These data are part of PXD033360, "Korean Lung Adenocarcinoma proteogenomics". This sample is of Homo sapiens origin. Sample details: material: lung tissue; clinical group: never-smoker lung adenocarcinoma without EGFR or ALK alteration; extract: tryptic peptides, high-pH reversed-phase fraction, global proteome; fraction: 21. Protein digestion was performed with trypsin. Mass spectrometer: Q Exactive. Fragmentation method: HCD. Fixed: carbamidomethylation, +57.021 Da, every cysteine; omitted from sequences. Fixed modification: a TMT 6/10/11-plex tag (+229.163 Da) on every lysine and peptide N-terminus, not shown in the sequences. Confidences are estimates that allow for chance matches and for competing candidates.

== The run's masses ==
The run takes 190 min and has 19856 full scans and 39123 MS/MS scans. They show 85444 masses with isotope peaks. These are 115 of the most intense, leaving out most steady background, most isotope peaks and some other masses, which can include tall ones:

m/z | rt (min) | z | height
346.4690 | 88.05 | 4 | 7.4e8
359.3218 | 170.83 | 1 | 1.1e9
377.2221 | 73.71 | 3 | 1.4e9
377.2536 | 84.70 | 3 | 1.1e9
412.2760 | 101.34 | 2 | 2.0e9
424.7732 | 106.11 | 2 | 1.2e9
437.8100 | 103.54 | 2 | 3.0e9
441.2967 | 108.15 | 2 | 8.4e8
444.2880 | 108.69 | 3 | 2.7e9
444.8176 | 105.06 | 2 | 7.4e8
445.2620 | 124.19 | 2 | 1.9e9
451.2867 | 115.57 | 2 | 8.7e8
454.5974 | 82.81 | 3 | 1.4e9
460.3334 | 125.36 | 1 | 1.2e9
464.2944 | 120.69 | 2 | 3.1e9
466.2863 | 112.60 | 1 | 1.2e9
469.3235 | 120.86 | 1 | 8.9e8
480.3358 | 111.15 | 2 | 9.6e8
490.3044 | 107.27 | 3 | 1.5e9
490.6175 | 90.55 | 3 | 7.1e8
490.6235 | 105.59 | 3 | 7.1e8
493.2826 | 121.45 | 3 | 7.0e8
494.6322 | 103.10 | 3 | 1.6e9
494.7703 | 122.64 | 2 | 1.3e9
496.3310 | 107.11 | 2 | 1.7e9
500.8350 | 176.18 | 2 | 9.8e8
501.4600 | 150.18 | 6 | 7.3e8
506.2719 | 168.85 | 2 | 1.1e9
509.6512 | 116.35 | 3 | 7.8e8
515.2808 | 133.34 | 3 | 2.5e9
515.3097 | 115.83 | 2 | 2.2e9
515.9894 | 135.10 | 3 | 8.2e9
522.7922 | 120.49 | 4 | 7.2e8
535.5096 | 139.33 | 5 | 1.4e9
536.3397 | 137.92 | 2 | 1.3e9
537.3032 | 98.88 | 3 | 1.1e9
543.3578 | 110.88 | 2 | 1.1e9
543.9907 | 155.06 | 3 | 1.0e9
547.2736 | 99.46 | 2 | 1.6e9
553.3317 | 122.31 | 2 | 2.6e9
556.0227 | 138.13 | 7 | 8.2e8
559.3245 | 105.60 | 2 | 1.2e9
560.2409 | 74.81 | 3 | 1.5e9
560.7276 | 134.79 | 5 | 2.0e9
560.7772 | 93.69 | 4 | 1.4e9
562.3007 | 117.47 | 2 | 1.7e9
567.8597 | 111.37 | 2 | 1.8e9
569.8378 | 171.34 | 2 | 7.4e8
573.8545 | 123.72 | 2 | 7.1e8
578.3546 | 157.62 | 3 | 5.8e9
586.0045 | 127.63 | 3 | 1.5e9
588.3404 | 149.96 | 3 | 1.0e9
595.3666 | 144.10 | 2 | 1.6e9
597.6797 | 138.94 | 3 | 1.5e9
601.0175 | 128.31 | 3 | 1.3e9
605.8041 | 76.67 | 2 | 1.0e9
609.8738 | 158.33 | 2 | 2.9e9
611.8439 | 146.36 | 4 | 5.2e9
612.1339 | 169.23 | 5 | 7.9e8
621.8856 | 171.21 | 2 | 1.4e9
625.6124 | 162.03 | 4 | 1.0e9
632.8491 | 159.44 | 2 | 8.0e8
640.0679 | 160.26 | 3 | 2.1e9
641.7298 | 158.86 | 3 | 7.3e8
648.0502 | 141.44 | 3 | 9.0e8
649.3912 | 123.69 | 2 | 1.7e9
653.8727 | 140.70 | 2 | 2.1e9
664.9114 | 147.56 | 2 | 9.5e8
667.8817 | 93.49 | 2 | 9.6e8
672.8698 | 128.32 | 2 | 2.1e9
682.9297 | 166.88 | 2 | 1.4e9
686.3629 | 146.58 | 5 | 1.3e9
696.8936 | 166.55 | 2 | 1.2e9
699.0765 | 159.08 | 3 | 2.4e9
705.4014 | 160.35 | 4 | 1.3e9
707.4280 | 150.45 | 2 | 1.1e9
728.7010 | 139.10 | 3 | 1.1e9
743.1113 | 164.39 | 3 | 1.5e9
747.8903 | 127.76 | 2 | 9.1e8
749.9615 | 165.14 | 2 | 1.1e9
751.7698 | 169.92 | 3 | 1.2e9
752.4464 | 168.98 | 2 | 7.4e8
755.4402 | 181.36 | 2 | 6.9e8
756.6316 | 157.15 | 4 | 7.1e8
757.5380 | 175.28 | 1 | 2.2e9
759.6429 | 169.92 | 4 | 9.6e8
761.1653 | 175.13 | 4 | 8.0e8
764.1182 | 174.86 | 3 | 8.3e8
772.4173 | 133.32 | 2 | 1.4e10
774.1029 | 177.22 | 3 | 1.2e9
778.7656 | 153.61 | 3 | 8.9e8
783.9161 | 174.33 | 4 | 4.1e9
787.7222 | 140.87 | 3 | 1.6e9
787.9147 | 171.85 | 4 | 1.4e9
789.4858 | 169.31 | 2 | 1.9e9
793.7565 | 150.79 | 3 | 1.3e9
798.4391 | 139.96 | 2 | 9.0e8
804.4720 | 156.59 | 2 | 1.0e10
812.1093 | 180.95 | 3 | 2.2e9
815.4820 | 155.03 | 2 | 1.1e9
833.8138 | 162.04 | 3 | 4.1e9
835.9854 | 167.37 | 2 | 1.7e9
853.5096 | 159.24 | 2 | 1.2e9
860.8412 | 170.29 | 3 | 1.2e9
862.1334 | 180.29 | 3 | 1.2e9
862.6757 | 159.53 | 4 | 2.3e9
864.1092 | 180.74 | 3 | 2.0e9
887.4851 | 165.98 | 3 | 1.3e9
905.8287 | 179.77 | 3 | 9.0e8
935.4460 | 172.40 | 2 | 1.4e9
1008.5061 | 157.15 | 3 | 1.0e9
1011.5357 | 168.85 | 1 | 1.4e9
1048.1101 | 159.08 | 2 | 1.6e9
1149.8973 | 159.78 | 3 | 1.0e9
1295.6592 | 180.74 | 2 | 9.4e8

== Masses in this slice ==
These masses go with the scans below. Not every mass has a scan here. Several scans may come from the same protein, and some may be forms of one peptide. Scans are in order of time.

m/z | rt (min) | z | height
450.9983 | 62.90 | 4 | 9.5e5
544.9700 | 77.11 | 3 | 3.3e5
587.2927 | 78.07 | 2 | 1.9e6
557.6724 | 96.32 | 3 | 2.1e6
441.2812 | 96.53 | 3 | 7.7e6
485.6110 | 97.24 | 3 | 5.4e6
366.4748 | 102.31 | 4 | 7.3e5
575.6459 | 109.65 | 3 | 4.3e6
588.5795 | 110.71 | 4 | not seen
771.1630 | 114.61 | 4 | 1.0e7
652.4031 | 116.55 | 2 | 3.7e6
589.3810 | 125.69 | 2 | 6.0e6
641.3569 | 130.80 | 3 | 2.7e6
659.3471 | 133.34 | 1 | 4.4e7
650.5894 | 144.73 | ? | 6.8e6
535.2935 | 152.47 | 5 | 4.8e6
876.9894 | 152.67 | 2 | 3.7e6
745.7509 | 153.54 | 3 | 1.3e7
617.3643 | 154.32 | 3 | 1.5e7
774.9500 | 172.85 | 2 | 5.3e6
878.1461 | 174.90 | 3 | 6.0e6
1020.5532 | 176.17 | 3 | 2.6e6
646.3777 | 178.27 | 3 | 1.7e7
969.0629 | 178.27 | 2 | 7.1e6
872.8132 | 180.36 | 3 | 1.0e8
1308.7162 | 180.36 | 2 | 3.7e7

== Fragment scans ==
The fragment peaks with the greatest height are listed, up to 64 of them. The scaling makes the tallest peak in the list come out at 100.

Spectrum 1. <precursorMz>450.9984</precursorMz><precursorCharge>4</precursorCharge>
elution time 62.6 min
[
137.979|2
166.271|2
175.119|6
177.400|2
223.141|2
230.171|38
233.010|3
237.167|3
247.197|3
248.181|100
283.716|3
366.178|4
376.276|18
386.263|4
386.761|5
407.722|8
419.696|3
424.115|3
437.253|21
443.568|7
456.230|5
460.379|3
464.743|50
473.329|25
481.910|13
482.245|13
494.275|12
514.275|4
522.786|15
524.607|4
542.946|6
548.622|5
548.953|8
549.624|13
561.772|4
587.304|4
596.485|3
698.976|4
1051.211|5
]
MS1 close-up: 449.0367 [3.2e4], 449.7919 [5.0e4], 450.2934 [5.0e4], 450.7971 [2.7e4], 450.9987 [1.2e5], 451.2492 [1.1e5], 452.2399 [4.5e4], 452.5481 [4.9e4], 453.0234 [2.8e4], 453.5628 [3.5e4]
ID: RQNEGNPERDK 98%
Protein: Periphilin-1 (PPHLN1, Q8NEY8)
Labelled peaks:
376.276	y1
437.253	y5^2+
494.275	y6^2+
522.786	y7^2+
587.304	y8^2+
407.722	b5^2+
464.743	b6^2+
514.275	y7-NH3^2+
456.230	b6-NH3^2+
230.171	tag ion

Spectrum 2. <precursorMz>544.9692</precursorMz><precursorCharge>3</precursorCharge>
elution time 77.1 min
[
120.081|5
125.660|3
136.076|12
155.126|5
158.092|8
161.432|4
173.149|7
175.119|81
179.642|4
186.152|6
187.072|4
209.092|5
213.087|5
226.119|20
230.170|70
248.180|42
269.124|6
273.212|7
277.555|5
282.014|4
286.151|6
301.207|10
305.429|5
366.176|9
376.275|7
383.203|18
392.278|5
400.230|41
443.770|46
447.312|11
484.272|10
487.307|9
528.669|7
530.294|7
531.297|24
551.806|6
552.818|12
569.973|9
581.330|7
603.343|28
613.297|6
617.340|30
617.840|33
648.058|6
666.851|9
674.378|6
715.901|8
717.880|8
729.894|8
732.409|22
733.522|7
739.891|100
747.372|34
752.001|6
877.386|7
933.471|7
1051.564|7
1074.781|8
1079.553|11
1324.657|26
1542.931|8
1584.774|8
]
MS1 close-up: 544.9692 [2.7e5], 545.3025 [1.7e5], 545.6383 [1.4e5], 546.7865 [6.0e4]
ID: ATETDKEPQR 99%
Protein: Kinesin-like protein KIF1A (KIF1A, Q12756)
Labelled peaks:
175.119	y1
400.230	y3
443.770	y5^2+
551.806	y7^2+
666.851	y9^2+
301.207	b1
531.297	b3
747.372	b5
552.818	b6^2+
617.340	b7^2+
729.894	b9^2+
158.092	y1-NH3
286.151	y2-NH3
383.203	y3-NH3
273.212	a1
230.170	tag ion
617.840	b7^2+ 13C

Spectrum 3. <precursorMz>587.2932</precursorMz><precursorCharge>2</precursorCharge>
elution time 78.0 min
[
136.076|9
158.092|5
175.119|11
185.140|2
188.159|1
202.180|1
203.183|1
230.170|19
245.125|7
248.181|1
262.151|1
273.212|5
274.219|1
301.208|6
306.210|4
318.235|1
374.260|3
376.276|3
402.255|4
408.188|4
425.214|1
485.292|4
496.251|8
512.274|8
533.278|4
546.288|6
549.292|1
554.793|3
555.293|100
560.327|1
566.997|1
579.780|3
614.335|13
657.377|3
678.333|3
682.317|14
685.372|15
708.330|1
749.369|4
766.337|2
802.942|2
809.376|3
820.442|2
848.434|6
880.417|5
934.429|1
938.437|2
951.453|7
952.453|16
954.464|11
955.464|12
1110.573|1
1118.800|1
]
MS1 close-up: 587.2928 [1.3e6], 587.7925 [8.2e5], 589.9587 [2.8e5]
ID: ATM(ox)EAYSR 99%
Protein: Annexin A7 (ANXA7, P20073)
Labelled peaks:
175.119	y1
262.151	y2
425.214	y3
496.251	y4
301.208	b1
402.255	b2
549.292	b3
678.333	b4
749.369	b5
158.092	y1-NH3
245.125	y2-NH3
408.188	y3-NH3
708.330	y6-CH4SO
809.376	y7-CH4SO
485.292	b3-CH4SO
614.335	b4-CH4SO
685.372	b5-CH4SO
848.434	b6-CH4SO
273.212	a1
374.260	a2
555.293	precursor-CH4SO^2+
136.076	immonium Y
230.170	tag ion

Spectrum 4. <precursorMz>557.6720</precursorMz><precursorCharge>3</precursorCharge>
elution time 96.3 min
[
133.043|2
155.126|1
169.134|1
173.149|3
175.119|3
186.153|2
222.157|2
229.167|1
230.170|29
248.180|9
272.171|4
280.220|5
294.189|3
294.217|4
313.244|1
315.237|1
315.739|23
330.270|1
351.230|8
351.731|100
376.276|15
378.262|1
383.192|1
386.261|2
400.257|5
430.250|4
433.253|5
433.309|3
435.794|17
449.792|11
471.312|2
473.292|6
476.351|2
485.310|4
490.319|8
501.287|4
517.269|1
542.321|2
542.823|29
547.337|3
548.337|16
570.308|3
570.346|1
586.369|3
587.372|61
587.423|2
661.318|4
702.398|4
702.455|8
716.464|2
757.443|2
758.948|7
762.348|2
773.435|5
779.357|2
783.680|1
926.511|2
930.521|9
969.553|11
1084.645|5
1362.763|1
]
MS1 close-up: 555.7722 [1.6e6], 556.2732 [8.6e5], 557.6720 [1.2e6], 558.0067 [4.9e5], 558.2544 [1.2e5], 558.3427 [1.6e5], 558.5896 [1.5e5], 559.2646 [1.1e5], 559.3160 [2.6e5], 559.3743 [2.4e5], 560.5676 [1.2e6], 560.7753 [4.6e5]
ID: KDPVADPNK 99%
Protein: Nicotinamide phosphoribosyltransferase (NAMPT, P43490)
Labelled peaks:
376.276	y1
490.319	y2
587.372	y3
294.189	y3^2+
702.398	y4
773.435	y5
969.553	y7
587.423	b1
294.217	b1^2+
702.455	b2
351.731	b2^2+
400.257	b3^2+
449.792	b4^2+
485.310	b5^2+
1084.645	b6
542.823	b6^2+
473.292	y2-NH3
570.346	y3-NH3
383.192	int. DPVA
230.170	tag ion

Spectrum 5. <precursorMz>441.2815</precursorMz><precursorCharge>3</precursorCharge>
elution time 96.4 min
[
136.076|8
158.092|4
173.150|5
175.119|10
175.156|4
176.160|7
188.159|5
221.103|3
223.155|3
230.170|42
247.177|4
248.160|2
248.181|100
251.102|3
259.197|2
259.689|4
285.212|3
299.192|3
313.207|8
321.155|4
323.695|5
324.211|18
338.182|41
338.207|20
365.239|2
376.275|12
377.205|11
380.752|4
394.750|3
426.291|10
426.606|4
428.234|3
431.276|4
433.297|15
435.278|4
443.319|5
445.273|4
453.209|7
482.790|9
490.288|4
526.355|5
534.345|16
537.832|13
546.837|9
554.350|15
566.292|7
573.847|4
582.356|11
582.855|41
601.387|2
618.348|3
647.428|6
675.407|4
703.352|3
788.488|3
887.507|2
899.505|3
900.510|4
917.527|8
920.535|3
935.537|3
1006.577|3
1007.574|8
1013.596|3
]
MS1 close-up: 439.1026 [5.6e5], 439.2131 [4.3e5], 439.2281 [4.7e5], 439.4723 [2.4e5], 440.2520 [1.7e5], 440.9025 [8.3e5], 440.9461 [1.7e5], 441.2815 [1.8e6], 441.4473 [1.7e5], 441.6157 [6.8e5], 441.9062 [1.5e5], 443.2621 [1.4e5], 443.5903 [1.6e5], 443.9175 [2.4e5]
ID: QGFLLTGK 90%
Protein: Putative BCoR-like protein 2 (BCORP1, Q8N888)
Labelled peaks:
376.275	y1
433.297	y2
534.345	y3
647.428	y4
675.407	b4
788.488	b5
435.278	precursor-H2O^3+
230.170	tag ion
Probably mixed in: M(ox)LQHIDYR (3+), giving y1 175.119, y2 338.182, y3 453.209, b2 490.288, y4 566.292, b3 618.348, y5 703.352

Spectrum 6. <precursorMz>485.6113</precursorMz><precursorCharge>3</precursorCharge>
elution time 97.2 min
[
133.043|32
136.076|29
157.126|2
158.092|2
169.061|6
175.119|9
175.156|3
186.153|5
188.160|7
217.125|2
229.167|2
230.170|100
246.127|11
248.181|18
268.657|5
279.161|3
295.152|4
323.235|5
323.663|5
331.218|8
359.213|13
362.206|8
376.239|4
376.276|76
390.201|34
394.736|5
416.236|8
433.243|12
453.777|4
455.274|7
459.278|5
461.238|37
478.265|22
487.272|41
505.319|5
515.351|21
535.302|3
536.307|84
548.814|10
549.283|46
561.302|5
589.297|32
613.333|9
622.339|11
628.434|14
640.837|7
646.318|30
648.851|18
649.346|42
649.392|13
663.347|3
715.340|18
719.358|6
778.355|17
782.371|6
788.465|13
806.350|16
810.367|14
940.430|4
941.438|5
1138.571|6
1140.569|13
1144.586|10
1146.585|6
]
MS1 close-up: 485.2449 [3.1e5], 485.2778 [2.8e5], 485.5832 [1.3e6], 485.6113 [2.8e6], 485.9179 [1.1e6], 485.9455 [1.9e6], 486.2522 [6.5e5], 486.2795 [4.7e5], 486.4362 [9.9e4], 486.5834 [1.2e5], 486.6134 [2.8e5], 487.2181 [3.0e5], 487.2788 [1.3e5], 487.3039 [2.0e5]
ID: EQYCIRK 85%; or another sequence or form 15%
Protein: PALM2-AKAP2 fusion protein (PALM2AKAP2, Q9Y2D5)
Labelled peaks:
376.276	y1
323.235	y3^2+
548.814	y6^2+
359.213	b1
487.272	b2
810.367	b4
515.351	y2-NH3
628.434	y3-NH3
788.465	y4-NH3
394.736	y4-NH3^2+
331.218	a1
459.278	a2
622.339	a3
782.371	a4
133.043	immonium C(cam)
136.076	immonium Y
230.170	tag ion

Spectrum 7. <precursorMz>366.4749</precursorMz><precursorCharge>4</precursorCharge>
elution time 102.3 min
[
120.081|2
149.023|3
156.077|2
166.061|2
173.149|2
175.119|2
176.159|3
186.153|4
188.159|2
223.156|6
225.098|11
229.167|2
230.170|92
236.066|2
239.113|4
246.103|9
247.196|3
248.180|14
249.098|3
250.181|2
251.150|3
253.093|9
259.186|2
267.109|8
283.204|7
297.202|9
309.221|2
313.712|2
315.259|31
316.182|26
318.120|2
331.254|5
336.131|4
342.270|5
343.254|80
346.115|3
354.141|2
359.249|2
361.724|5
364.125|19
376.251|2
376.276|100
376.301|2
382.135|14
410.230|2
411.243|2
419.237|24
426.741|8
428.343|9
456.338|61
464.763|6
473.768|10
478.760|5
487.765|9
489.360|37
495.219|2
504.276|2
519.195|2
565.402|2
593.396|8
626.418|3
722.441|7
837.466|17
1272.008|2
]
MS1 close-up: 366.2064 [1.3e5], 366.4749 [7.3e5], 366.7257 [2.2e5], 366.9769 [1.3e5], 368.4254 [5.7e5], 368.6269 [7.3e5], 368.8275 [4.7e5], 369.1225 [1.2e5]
ID: LLHEN(deam)HLK 99%
Protein: Anoctamin-6 (ANO6, Q4KMQ2)
Labelled peaks:
376.276	y1
489.360	y2
626.418	y3
313.712	y3^2+
504.276	y6^2+
343.254	b1
456.338	b2
593.396	b3
297.202	b3^2+
722.441	b4
361.724	b4^2+
837.466	b5
419.237	b5^2+
487.765	b6^2+
359.249	y1-NH3
426.741	y5-H2O^2+
410.230	b5-H2O^2+
478.760	b6-H2O^2+
315.259	a1
428.343	a2
565.402	a3
223.156	int. LH-CO
225.098	int. N(deam)H-CO
239.113	int. HE-CO
249.098	int. HE-H2O
251.150	int. LH
253.093	int. N(deam)H
267.109	int. HE
364.125	int. HEN(deam)-H2O
382.135	int. HEN(deam)
495.219	int. LHEN(deam)
519.195	int. HEN(deam)H
230.170	tag ion

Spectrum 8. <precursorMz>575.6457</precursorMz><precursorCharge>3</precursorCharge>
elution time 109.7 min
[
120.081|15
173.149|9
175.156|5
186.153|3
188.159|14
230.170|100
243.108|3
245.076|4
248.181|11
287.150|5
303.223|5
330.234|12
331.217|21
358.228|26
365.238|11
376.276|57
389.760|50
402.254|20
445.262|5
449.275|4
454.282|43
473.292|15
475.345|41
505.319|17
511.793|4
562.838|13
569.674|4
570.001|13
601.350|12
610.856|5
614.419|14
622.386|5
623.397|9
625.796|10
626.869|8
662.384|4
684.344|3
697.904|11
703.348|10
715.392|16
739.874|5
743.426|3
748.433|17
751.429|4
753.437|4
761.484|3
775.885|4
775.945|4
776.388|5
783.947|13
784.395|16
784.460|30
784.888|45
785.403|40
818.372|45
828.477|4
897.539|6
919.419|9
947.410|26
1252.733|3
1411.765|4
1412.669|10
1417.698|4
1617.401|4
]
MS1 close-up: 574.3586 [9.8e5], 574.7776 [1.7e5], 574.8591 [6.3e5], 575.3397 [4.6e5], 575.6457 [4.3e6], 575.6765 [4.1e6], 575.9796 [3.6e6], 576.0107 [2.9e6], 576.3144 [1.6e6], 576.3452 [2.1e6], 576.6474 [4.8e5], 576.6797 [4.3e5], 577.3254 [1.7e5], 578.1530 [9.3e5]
ID: QSEEDEFRVK 99%
Protein: PALM2-AKAP2 fusion protein (PALM2AKAP2, Q9Y2D5)
Labelled peaks:
376.276	y1
475.345	y2
389.760	y4^2+
454.282	y5^2+
511.793	y6^2+
358.228	b1
445.262	b2
703.348	b4
818.372	b5
947.410	b6
625.796	b8^2+
614.419	y3-NH3
761.484	y4-NH3
330.234	a1
919.419	a6
120.081	immonium F
230.170	tag ion

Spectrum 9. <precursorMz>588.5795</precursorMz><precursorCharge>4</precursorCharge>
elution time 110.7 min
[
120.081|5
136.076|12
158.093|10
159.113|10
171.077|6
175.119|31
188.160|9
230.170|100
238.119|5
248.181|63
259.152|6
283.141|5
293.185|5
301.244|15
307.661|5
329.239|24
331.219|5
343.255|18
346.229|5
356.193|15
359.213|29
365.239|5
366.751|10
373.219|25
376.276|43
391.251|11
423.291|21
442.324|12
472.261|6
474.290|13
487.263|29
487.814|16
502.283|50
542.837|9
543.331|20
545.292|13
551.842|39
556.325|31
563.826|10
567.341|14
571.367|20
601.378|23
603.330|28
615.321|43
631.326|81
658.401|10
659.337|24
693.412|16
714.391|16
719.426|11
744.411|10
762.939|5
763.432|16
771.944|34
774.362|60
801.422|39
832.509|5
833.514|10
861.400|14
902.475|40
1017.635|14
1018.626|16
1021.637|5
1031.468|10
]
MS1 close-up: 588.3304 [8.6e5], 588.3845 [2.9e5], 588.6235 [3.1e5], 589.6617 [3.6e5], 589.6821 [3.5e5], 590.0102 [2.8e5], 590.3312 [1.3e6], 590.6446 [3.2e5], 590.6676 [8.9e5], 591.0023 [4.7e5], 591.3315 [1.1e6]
ID: GSQELGM(ox)SNVQELSLRK with an M+1 precursor 90%
Protein: Brefeldin A-inhibited guanine nucleotide-exchange protein 1 (ARFGEF1, Q9Y6D6)
Labelled peaks:
376.276	y1
366.751	y4^2+
423.291	y5^2+
487.814	y6^2+
551.842	y7^2+
601.378	y8^2+
658.401	y9^2+
502.283	b3
631.326	b4
744.411	b5
542.837	y7-H2O^2+
543.331	y7-NH3^2+
346.229	a2
474.290	a3
603.330	a4
230.170	tag ion

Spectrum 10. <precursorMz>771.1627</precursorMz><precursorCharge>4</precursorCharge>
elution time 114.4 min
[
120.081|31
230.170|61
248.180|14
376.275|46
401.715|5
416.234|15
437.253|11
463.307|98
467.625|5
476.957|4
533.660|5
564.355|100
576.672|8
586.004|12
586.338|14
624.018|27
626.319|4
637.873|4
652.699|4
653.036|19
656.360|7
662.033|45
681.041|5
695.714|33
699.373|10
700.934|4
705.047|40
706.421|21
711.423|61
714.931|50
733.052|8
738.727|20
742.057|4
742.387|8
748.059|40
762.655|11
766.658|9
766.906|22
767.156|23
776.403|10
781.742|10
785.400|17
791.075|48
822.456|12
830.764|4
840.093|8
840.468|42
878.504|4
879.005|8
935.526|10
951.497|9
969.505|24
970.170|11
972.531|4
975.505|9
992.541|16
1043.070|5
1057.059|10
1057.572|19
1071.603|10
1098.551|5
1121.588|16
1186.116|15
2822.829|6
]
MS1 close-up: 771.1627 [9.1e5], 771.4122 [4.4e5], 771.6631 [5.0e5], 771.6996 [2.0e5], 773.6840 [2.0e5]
ID: ADRETVAVKPTENNEEEFTSK 99%
Protein: Eukaryotic translation initiation factor 5B (EIF5B, O60841)
Labelled peaks:
376.275	y1
463.307	y2
564.355	y3
711.423	y4
840.468	y5
969.505	y6
1098.551	y7
416.234	b2
401.715	b5^2+
972.531	b7
1071.603	b8
714.931	b9^2+
476.957	b9^3+
878.504	b12^2+
586.004	b12^3+
935.526	b13^2+
624.018	b13^3+
992.541	b14^2+
662.033	b14^3+
1057.059	b15^2+
705.047	b15^3+
1121.588	b16^2+
748.059	b16^3+
1186.116	b17^2+
791.075	b17^3+
840.093	b18^3+
822.456	y5-H2O
951.497	y6-H2O
785.400	b5-NH3
706.421	b9-NH3^2+
766.658	precursor-H2O^4+
766.906	precursor-NH3^4+
120.081	immonium F
230.170	tag ion
586.338	b12^3+ 13C
767.156	precursor-NH3^4+ 13C
879.005	b12^2+ 13C

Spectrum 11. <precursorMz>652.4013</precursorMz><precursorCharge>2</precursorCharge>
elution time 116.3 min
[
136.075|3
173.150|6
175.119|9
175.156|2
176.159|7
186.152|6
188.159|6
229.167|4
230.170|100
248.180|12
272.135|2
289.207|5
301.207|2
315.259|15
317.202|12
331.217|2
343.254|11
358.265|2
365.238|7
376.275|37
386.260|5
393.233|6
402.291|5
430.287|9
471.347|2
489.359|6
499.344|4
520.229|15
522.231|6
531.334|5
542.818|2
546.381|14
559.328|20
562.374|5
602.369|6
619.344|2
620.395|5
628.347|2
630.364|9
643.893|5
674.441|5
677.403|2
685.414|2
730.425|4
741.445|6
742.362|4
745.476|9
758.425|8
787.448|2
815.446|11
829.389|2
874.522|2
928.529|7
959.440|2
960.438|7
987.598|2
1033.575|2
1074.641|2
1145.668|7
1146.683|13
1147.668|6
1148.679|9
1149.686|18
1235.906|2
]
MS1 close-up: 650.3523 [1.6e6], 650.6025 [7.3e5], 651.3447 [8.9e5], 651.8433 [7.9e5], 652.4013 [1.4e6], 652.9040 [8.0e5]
ID: SLEAQGIK 99%
Protein: Eukaryotic translation initiation factor 5B (EIF5B, O60841)
Labelled peaks:
376.275	y1
489.359	y2
546.381	y3
674.441	y4
745.476	y5
874.522	y6
987.598	y7
317.202	b1
430.287	b2
559.328	b3
630.364	b4
758.425	b5
815.446	b6
928.529	b7
358.265	y1-H2O
471.347	y2-H2O
289.207	a1
402.291	a2
531.334	a3
602.369	a4
730.425	a5
787.448	a6
643.893	precursor-NH3^2+
230.170	tag ion

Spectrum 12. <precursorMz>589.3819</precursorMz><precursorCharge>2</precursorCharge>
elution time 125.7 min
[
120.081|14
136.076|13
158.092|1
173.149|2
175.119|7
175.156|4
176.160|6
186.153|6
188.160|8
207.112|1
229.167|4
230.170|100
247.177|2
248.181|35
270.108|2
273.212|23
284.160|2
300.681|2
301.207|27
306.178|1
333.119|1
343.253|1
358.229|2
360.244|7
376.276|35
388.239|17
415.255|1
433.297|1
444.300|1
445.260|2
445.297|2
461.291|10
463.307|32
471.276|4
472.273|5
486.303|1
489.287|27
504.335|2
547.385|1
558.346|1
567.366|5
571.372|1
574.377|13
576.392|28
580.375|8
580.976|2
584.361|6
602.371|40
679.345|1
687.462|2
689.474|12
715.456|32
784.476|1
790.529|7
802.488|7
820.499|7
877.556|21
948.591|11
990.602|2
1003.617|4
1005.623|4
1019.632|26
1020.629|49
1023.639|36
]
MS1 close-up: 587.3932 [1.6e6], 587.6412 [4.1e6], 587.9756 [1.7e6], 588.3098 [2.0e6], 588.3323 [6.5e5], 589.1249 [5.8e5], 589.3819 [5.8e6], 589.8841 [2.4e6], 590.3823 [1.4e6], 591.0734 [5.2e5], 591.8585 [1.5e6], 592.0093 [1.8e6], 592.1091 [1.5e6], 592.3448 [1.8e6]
ID: ASTLLSK 99%
Protein: Golgi-specific brefeldin A-resistance guanine nucleotide exchange factor 1 (GBF1, Q92538)
Labelled peaks:
376.276	y1
463.307	y2
576.392	y3
689.474	y4
790.529	y5
877.556	y6
301.207	b1
388.239	b2
489.287	b3
602.371	b4
715.456	b5
802.488	b6
445.297	y2-H2O
471.276	b3-H2O
584.361	b4-H2O
784.476	b6-H2O
273.212	a1
360.244	a2
461.291	a3
574.377	a4
687.462	a5
580.375	precursor-H2O^2+
415.255	int. STLL
230.170	tag ion

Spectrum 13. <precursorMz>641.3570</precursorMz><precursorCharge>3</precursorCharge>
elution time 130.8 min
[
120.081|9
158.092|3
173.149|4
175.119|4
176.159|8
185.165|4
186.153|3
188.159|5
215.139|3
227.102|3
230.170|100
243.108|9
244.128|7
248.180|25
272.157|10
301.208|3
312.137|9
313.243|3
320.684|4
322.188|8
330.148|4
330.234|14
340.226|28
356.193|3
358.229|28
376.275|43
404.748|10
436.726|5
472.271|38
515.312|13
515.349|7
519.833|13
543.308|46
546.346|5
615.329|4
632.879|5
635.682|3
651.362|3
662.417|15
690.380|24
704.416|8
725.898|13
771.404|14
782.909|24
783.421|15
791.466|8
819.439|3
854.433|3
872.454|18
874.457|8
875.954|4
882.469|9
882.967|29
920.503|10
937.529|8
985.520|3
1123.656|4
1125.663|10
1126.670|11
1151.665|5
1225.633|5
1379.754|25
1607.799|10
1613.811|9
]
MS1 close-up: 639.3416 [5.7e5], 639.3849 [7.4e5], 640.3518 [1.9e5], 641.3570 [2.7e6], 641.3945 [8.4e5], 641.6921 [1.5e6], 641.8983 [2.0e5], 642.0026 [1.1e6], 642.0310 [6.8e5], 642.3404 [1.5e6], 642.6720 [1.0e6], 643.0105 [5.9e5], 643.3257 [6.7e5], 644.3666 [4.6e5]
ID: QNAPMTLEEFRK 99%
Protein: Golgi-specific brefeldin A-resistance guanine nucleotide exchange factor 1 (GBF1, Q92538)
Labelled peaks:
376.275	y1
340.226	y3^2+
404.748	y4^2+
937.529	y5
1151.665	y7
1379.754	y9
690.380	y9^2+
725.898	y10^2+
358.229	b1
472.271	b2
543.308	b3
771.404	b5
872.454	b6
515.349	y2-NH3
662.417	y3-NH3
791.466	y4-NH3
920.503	y5-NH3
854.433	b6-H2O
330.234	a1
515.312	a3
635.682	precursor-NH3^3+
215.139	int. TL
312.137	int. PMT-H2O
330.148	int. PMT
120.081	immonium F
230.170	tag ion

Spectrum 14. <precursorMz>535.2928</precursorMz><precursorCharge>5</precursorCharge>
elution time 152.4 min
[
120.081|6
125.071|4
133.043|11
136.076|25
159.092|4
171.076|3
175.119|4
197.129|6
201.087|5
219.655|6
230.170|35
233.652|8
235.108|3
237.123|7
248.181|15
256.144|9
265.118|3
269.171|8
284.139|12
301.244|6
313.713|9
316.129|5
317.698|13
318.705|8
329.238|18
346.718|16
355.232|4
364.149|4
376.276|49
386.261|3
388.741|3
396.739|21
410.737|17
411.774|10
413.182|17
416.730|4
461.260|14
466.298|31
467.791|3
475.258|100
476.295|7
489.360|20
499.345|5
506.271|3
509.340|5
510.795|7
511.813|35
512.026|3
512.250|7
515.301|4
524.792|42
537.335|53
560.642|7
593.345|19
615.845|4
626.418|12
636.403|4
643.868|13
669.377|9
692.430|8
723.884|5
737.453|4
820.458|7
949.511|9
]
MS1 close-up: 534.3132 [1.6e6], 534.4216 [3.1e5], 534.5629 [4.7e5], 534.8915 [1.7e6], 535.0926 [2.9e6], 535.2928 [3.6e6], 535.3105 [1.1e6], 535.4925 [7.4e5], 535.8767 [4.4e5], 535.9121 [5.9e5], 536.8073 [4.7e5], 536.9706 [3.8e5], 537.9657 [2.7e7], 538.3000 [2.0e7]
ID: VHAPWEVLCTYAEIM(ox)HIK with an M+1 precursor 90%
Protein: Anoctamin-6 (ANO6, Q4KMQ2)
Labelled peaks:
376.276	y1
489.360	y2
626.418	y3
313.713	y3^2+
329.238	b1
466.298	b2
233.652	b2^2+
537.335	b3
269.171	b3^2+
317.698	b4^2+
410.737	b5^2+
949.511	b6
475.258	b6^2+
524.792	b7^2+
301.244	a1
509.340	a3
201.087	int. AE
235.108	int. YA
237.123	int. TY-CO
256.144	int. PW-CO
265.118	int. TY
284.139	int. PW
316.129	int. WE
364.149	int. YAE
413.182	int. PWE
512.250	int. PWEV
133.043	immonium C(cam)
136.076	immonium Y
159.092	immonium W
230.170	tag ion

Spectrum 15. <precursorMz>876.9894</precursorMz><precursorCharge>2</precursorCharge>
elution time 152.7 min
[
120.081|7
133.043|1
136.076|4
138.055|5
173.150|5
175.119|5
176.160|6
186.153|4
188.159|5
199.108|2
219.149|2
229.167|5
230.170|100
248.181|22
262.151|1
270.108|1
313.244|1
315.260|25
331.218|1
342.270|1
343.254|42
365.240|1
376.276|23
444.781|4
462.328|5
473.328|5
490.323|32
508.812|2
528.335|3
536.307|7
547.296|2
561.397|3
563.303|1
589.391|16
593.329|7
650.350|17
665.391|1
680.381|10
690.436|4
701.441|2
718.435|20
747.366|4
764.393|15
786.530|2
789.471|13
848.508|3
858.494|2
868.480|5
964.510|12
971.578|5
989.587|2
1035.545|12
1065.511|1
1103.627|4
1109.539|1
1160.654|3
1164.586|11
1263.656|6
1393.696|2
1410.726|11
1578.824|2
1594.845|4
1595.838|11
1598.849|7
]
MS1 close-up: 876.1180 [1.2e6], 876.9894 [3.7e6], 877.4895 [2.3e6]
ID: IFVEASLNGGCK 99%
Protein: Golgi-specific brefeldin A-resistance guanine nucleotide exchange factor 1 (GBF1, Q92538)
Labelled peaks:
376.276	y1
536.307	y2
593.329	y3
650.350	y4
764.393	y5
964.510	y7
1035.545	y8
1164.586	y9
1263.656	y10
1410.726	y11
343.254	b1
490.323	b2
589.391	b3
718.435	b4
789.471	b5
989.587	b7
1103.627	b8
1160.654	b9
747.366	y5-NH3
1393.696	y11-NH3
858.494	b6-H2O
971.578	b7-H2O
315.260	a1
462.328	a2
561.397	a3
690.436	a4
868.480	precursor-NH3^2+
120.081	immonium F
133.043	immonium C(cam)
230.170	tag ion

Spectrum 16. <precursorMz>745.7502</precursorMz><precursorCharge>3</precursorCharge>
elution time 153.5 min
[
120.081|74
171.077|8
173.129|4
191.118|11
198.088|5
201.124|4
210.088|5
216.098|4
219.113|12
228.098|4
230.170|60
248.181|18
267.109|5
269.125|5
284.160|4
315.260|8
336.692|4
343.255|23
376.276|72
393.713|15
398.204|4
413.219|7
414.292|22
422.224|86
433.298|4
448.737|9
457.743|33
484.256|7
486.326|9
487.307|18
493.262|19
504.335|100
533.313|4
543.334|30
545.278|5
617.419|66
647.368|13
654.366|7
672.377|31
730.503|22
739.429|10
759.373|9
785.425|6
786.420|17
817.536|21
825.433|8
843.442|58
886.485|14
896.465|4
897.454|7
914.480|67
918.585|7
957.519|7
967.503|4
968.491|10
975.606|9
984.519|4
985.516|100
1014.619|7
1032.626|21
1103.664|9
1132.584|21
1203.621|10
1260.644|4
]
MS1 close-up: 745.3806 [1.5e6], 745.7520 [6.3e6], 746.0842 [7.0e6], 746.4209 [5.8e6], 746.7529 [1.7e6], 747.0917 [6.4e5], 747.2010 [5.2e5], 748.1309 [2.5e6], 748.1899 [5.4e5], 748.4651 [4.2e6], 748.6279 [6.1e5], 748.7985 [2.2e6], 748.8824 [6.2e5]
ID: IAEENGAAFAGGTSLIQK 99%
Protein: Large ribosomal subunit protein uL1m (MRPL1, Q9BYD6)
Labelled peaks:
376.276	y1
504.335	y2
617.419	y3
730.503	y4
817.536	y5
918.585	y6
975.606	y7
1032.626	y8
1103.664	y9
343.255	b1
414.292	b2
543.334	b3
672.377	b4
786.420	b5
843.442	b6
914.480	b7
985.516	b8
1132.584	b9
1203.621	b10
1260.644	b11
486.326	y2-H2O
487.307	y2-NH3
1014.619	y8-H2O
654.366	b4-H2O
825.433	b6-H2O
896.465	b7-H2O
897.454	b7-NH3
967.503	b8-H2O
968.491	b8-NH3
315.260	a1
886.485	a7
957.519	a8
173.129	int. SL-CO
191.118	int. AF-CO
198.088	int. GGT-H2O
201.124	int. SL
216.098	int. GGT
219.113	int. AF
120.081	immonium F
230.170	tag ion

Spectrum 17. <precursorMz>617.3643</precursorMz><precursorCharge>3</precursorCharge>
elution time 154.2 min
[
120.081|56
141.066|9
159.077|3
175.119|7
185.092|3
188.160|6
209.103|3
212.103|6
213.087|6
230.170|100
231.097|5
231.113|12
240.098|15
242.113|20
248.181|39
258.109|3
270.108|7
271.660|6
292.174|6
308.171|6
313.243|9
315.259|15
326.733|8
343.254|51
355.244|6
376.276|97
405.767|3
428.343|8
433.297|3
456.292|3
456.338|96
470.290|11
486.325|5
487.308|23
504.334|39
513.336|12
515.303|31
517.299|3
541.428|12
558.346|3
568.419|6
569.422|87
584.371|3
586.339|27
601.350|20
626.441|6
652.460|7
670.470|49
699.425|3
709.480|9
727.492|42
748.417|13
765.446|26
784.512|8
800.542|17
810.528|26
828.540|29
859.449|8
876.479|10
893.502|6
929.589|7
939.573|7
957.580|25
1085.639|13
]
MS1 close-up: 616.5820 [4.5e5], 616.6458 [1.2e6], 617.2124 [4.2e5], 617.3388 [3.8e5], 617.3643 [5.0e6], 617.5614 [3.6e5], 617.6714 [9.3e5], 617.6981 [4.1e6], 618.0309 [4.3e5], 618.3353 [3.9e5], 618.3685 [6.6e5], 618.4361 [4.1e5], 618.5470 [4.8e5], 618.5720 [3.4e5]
ID: LLITGTEQFNQK 99%
Protein: Golgi-specific brefeldin A-resistance guanine nucleotide exchange factor 1 (GBF1, Q92538)
Labelled peaks:
376.276	y1
504.334	y2
765.446	y4
893.502	y5
343.254	b1
456.338	b2
569.422	b3
670.470	b4
727.492	b5
828.540	b6
957.580	b7
1085.639	b8
486.325	y2-H2O
487.308	y2-NH3
601.350	y3-NH3
748.417	y4-NH3
876.479	y5-NH3
652.460	b4-H2O
709.480	b5-H2O
810.528	b6-H2O
939.573	b7-H2O
315.259	a1
428.343	a2
541.428	a3
800.542	a6
929.589	a7
141.066	int. TG-H2O
159.077	int. TG
213.087	int. TE-H2O
231.097	int. TE
240.098	int. EQ-H2O
258.109	int. EQ
120.081	immonium F
230.170	tag ion

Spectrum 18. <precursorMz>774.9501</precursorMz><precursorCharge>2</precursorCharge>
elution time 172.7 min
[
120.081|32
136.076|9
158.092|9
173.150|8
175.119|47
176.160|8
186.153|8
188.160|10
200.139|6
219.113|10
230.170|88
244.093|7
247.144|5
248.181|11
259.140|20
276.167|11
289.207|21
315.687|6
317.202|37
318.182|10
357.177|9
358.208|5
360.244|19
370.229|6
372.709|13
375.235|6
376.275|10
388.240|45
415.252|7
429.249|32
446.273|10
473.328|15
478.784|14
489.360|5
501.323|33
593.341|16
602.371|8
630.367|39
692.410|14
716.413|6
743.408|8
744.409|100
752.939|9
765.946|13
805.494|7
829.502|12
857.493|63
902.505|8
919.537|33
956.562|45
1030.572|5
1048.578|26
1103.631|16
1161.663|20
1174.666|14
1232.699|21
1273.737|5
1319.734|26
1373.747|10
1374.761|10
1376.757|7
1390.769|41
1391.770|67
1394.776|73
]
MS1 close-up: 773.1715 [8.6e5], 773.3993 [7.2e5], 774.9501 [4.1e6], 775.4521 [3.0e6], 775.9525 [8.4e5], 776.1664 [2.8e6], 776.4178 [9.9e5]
ID: SALENIVFAVTR 99%
Protein: All trans-polyprenyl-diphosphate synthase PDSS2 (PDSS2, Q86YH6)
Labelled peaks:
175.119	y1
276.167	y2
375.235	y3
446.273	y4
593.341	y5
692.410	y6
805.494	y7
919.537	y8
1048.578	y9
1161.663	y10
1232.699	y11
317.202	b1
388.240	b2
501.323	b3
630.367	b4
744.409	b5
857.493	b6
956.562	b7
1103.631	b8
1174.666	b9
1273.737	b10
158.092	y1-NH3
259.140	y2-NH3
358.208	y3-NH3
429.249	y4-NH3
902.505	y8-NH3
1030.572	y9-H2O
370.229	b2-H2O
289.207	a1
360.244	a2
473.328	a3
602.371	a4
716.413	a5
829.502	a6
765.946	precursor-H2O^2+
219.113	int. FA
244.093	int. EN
247.144	int. VF
318.182	int. VFA
357.177	int. LEN
120.081	immonium F
230.170	tag ion

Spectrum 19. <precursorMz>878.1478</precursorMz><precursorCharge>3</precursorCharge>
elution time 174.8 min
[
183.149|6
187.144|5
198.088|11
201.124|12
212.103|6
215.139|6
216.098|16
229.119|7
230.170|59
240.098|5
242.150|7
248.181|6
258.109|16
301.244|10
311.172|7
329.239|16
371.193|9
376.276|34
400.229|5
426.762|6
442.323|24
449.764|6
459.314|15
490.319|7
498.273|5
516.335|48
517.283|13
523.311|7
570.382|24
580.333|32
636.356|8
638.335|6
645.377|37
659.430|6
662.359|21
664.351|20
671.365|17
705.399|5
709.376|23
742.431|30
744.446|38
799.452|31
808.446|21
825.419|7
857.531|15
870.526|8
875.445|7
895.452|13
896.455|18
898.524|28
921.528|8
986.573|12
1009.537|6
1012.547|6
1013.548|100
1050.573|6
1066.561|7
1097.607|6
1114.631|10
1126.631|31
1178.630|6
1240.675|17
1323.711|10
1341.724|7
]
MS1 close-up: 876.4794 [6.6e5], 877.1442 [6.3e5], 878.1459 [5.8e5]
ID: VIQGDGVDINTLQEIVEGM(ox)K 99%
Protein: Nicotinamide phosphoribosyltransferase (NAMPT, P43490)
Labelled peaks:
376.276	y1
523.311	y2
580.333	y3
709.376	y4
808.446	y5
921.528	y6
1050.573	y7
1178.630	y8
329.239	b1
442.323	b2
570.382	b3
742.431	b5
799.452	b6
898.524	b7
1013.548	b8
1126.631	b9
1240.675	b10
1341.724	b11
459.314	y2-CH4SO
516.335	y3-CH4SO
645.377	y4-CH4SO
744.446	y5-CH4SO
857.531	y6-CH4SO
986.573	y7-CH4SO
1114.631	y8-CH4SO
1323.711	b11-H2O
301.244	a1
870.526	a7
187.144	int. TL-CO
198.088	int. NT-H2O
201.124	int. DI-CO
215.139	int. TL
216.098	int. NT
229.119	int. DI
240.098	int. QE-H2O
242.150	int. IQ
258.109	int. QE
371.193	int. LQE
230.170	tag ion

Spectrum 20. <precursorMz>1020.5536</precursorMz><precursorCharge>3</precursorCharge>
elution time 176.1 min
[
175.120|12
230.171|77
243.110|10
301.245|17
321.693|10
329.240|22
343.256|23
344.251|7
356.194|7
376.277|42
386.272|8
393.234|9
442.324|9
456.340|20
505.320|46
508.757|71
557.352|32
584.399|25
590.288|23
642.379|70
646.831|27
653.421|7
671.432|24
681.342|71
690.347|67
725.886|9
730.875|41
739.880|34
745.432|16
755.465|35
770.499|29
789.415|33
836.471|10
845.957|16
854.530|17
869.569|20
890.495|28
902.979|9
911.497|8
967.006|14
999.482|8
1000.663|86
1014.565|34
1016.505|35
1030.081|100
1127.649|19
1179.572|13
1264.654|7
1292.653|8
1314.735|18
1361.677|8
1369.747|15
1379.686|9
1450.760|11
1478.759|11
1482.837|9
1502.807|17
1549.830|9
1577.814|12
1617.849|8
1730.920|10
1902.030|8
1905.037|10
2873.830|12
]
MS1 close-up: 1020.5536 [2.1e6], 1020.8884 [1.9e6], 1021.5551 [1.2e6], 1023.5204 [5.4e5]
ID: LLRHCSSSIGTIRSHASASLYLLMR with an M+1 precursor 15%; or VVELLASALM(ox)D(-h2o)LVQGVYHENSTSK 15%; or VVELLAS(-h2o)ALM(ox)DLVQGVYHENSTSK 10%; or another sequence or form 60%
Labelled peaks for the leading candidate:
175.120	y1
343.256	b1
456.340	b2
890.495	b14-H2O^2+
1014.565	precursor-NH3^3+
230.171	tag ion

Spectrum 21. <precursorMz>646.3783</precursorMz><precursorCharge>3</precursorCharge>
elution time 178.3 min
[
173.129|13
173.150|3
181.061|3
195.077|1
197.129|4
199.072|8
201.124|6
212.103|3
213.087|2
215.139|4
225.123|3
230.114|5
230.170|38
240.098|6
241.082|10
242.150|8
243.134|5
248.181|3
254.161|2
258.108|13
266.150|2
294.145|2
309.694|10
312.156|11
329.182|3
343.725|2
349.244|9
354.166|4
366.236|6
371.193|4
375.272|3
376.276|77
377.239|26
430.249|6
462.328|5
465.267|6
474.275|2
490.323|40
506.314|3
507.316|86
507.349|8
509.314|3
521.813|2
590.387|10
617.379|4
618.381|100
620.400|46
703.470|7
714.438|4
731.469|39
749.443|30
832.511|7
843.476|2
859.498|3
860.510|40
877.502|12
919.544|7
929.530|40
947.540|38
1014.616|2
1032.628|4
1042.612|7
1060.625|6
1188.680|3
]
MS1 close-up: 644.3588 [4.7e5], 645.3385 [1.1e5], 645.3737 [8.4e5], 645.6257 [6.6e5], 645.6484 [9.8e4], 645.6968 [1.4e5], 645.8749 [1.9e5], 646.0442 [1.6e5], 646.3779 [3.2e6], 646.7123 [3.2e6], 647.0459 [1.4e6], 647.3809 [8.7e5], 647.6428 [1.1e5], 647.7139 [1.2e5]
ID: FLQLESLQELMK 99%
Protein: Golgi-specific brefeldin A-resistance guanine nucleotide exchange factor 1 (GBF1, Q92538)
Labelled peaks:
376.276	y1
507.316	y2
254.161	y2^2+
620.400	y3
749.443	y4
877.502	y5
377.239	b1
490.323	b2
618.381	b3
731.469	b4
860.510	b5
947.540	b6
1060.625	b7
1188.680	b8
859.498	y5-H2O
430.249	y5-H2O^2+
714.438	b4-NH3
843.476	b5-NH3
929.530	b6-H2O
1042.612	b7-H2O
349.244	a1
462.328	a2
590.387	a3
703.470	a4
832.511	a5
919.544	a6
1032.628	a7
173.129	int. SL-CO
201.124	int. SL
215.139	int. LE-CO
225.123	int. LE-H2O
230.114	int. QE-CO
240.098	int. QE-H2O
242.150	int. LQ
243.134	int. LE
258.108	int. QE
329.182	int. SLQ
371.193	int. QLE
230.170	tag ion

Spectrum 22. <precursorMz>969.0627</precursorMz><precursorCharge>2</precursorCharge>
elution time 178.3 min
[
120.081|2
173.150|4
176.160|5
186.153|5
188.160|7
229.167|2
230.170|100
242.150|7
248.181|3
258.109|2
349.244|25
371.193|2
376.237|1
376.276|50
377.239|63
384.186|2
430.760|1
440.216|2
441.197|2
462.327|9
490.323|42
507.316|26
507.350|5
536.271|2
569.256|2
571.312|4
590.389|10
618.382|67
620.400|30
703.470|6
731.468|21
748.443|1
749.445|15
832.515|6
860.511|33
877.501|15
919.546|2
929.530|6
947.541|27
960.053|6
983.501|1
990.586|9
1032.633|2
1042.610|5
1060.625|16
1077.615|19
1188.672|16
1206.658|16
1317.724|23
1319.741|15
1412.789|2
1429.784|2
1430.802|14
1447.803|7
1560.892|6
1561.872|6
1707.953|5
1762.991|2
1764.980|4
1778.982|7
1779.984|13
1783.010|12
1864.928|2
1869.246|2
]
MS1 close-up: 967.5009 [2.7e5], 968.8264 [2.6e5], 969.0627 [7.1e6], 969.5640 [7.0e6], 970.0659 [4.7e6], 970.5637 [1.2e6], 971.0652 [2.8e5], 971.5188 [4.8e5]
Same neutral mass as scan 21, in a different charge state and at about the same time. Recurring here: that scan's b5, b6, b7, y1, y2, y3, y4 and y5.
ID: FLQLESLQELMK 99%
Protein: Golgi-specific brefeldin A-resistance guanine nucleotide exchange factor 1 (GBF1, Q92538)
Labelled peaks:
376.276	y1
507.316	y2
620.400	y3
749.445	y4
877.501	y5
990.586	y6
1077.615	y7
1206.658	y8
1319.741	y9
1447.803	y10
1560.892	y11
377.239	b1
490.323	b2
618.382	b3
731.468	b4
860.511	b5
947.541	b6
1060.625	b7
1317.724	b9
1430.802	b10
1429.784	y10-H2O
929.530	b6-H2O
1042.610	b7-H2O
1412.789	b10-H2O
349.244	a1
462.327	a2
590.389	a3
703.470	a4
832.515	a5
919.546	a6
1032.633	a7
960.053	precursor-H2O^2+
242.150	int. LQ
258.109	int. QE
371.193	int. QLE
120.081	immonium F
230.170	tag ion

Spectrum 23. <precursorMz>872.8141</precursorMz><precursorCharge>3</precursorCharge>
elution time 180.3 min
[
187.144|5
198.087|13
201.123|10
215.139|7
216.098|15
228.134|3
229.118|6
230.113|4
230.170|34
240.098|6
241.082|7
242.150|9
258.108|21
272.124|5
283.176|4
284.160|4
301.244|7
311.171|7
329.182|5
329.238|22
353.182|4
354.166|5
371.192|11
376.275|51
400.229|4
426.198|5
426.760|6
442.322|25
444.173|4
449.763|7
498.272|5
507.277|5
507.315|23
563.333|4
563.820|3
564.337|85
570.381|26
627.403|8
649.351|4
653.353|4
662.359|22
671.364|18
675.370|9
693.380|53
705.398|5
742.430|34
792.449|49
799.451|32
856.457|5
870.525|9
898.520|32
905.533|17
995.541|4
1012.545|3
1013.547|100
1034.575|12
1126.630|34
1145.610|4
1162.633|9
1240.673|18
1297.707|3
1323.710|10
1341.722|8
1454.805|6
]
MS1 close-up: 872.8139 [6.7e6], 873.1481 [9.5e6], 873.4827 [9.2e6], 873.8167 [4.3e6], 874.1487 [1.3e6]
Against scan 19, the neutral mass is about 16.00 Da lighter. Shared peaks include scan 19's b5, b6, b7, b8, b9, b10, b11 and y1. Moved by the same mass: scan 19's y2 to 507.315, y3 to 564.337, y4 to 693.380, y5 to 792.449, y6 to 905.533.
ID: VIQGDGVDINTLQEIVEGMK 99%
Protein: Nicotinamide phosphoribosyltransferase (NAMPT, P43490)
Labelled peaks:
376.275	y1
507.315	y2
564.337	y3
693.380	y4
792.449	y5
905.533	y6
1034.575	y7
1162.633	y8
329.238	b1
442.322	b2
570.381	b3
627.403	b4
742.430	b5
799.451	b6
898.520	b7
1013.547	b8
1126.630	b9
1240.673	b10
1341.722	b11
1454.805	b12
675.370	y4-H2O
1145.610	y8-NH3
1323.710	b11-H2O
301.244	a1
870.525	a7
187.144	int. TL-CO
198.087	int. NT-H2O
201.123	int. DI-CO
215.139	int. TL
216.098	int. NT
228.134	int. IN
229.118	int. DI
230.113	int. QE-CO
240.098	int. QE-H2O
242.150	int. IQ
258.108	int. QE
272.124	int. DGV
311.171	int. INT-H2O
329.182	int. INT
353.182	int. LQE-H2O
371.192	int. LQE
230.170	tag ion

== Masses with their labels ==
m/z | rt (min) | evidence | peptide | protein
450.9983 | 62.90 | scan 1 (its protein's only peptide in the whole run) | RQNEGNPERDK | PPHLN1 (rests on one peptide)
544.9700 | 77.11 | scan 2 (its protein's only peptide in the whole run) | ATETDKEPQR | KIF1A (rests on one peptide)
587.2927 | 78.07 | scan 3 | ATM(ox)EAYSR | ANXA7
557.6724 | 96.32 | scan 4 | KDPVADPNK | NAMPT
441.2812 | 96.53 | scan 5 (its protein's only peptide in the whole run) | QGFLLTGK | BCORP1 (rests on one peptide)
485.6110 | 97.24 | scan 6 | EQYCIRK | PALM2AKAP2
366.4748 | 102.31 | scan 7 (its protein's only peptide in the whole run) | LLHEN(deam)HLK | ANO6 (rests on one peptide)
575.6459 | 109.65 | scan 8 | QSEEDEFRVK | PALM2AKAP2
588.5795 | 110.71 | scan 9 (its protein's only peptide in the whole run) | GSQELGM(ox)SNVQELSLRK with an M+1 precursor | ARFGEF1 (rests on one peptide)
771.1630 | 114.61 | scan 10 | ADRETVAVKPTENNEEEFTSK | EIF5B
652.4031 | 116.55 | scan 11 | SLEAQGIK | EIF5B
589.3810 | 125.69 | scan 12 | ASTLLSK | GBF1
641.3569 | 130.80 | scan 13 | QNAPMTLEEFRK | GBF1
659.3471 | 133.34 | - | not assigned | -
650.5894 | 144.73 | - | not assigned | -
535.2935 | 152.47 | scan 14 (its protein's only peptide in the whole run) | VHAPWEVLCTYAEIM(ox)HIK with an M+1 precursor | ANO6 (rests on one peptide)
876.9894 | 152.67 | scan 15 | IFVEASLNGGCK | GBF1
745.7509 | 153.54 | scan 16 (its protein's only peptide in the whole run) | IAEENGAAFAGGTSLIQK | MRPL1 (rests on one peptide)
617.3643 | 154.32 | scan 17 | LLITGTEQFNQK | GBF1
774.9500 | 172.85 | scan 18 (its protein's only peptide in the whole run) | SALENIVFAVTR | PDSS2 (rests on one peptide)
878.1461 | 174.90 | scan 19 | VIQGDGVDINTLQEIVEGM(ox)K | NAMPT
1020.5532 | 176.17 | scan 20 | LLRHCSSSIGTIRSHASASLYLLMR with an M+1 precursor (only a guess) | -
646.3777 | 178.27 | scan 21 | FLQLESLQELMK | GBF1
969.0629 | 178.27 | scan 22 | FLQLESLQELMK | GBF1
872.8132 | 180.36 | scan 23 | VIQGDGVDINTLQEIVEGMK | NAMPT
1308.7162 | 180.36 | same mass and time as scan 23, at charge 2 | VIQGDGVDINTLQEIVEGMK | NAMPT

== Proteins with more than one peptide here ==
- Scans 4, 19 and 23: 2 peptides of Nicotinamide phosphoribosyltransferase (NAMPT, P43490). These scans cover residues 350-369 and 415-423 of its 491 residues.
- Scans 6 and 8: 2 peptides of PALM2-AKAP2 fusion protein (PALM2AKAP2, Q9Y2D5). These scans cover residues 69-78 and 433-439 of its 1103 residues.
- Scans 7 and 14: 2 peptides of Anoctamin-6 (ANO6, Q4KMQ2). These scans cover residues 126-143 and 877-884 of its 910 residues.
- Scans 10 and 11: 2 peptides of Eukaryotic translation initiation factor 5B (EIF5B, O60841). These scans cover residues 66-94 of its 1220 residues.
- Scans 12, 13, 15, 17, 21 and 22: 5 peptides of Golgi-specific brefeldin A-resistance guanine nucleotide exchange factor 1 (GBF1, Q92538). These scans cover residues 703-714, 846-857, 1126-1137, 1421-1432 and 1620-1626 of its 1860 residues.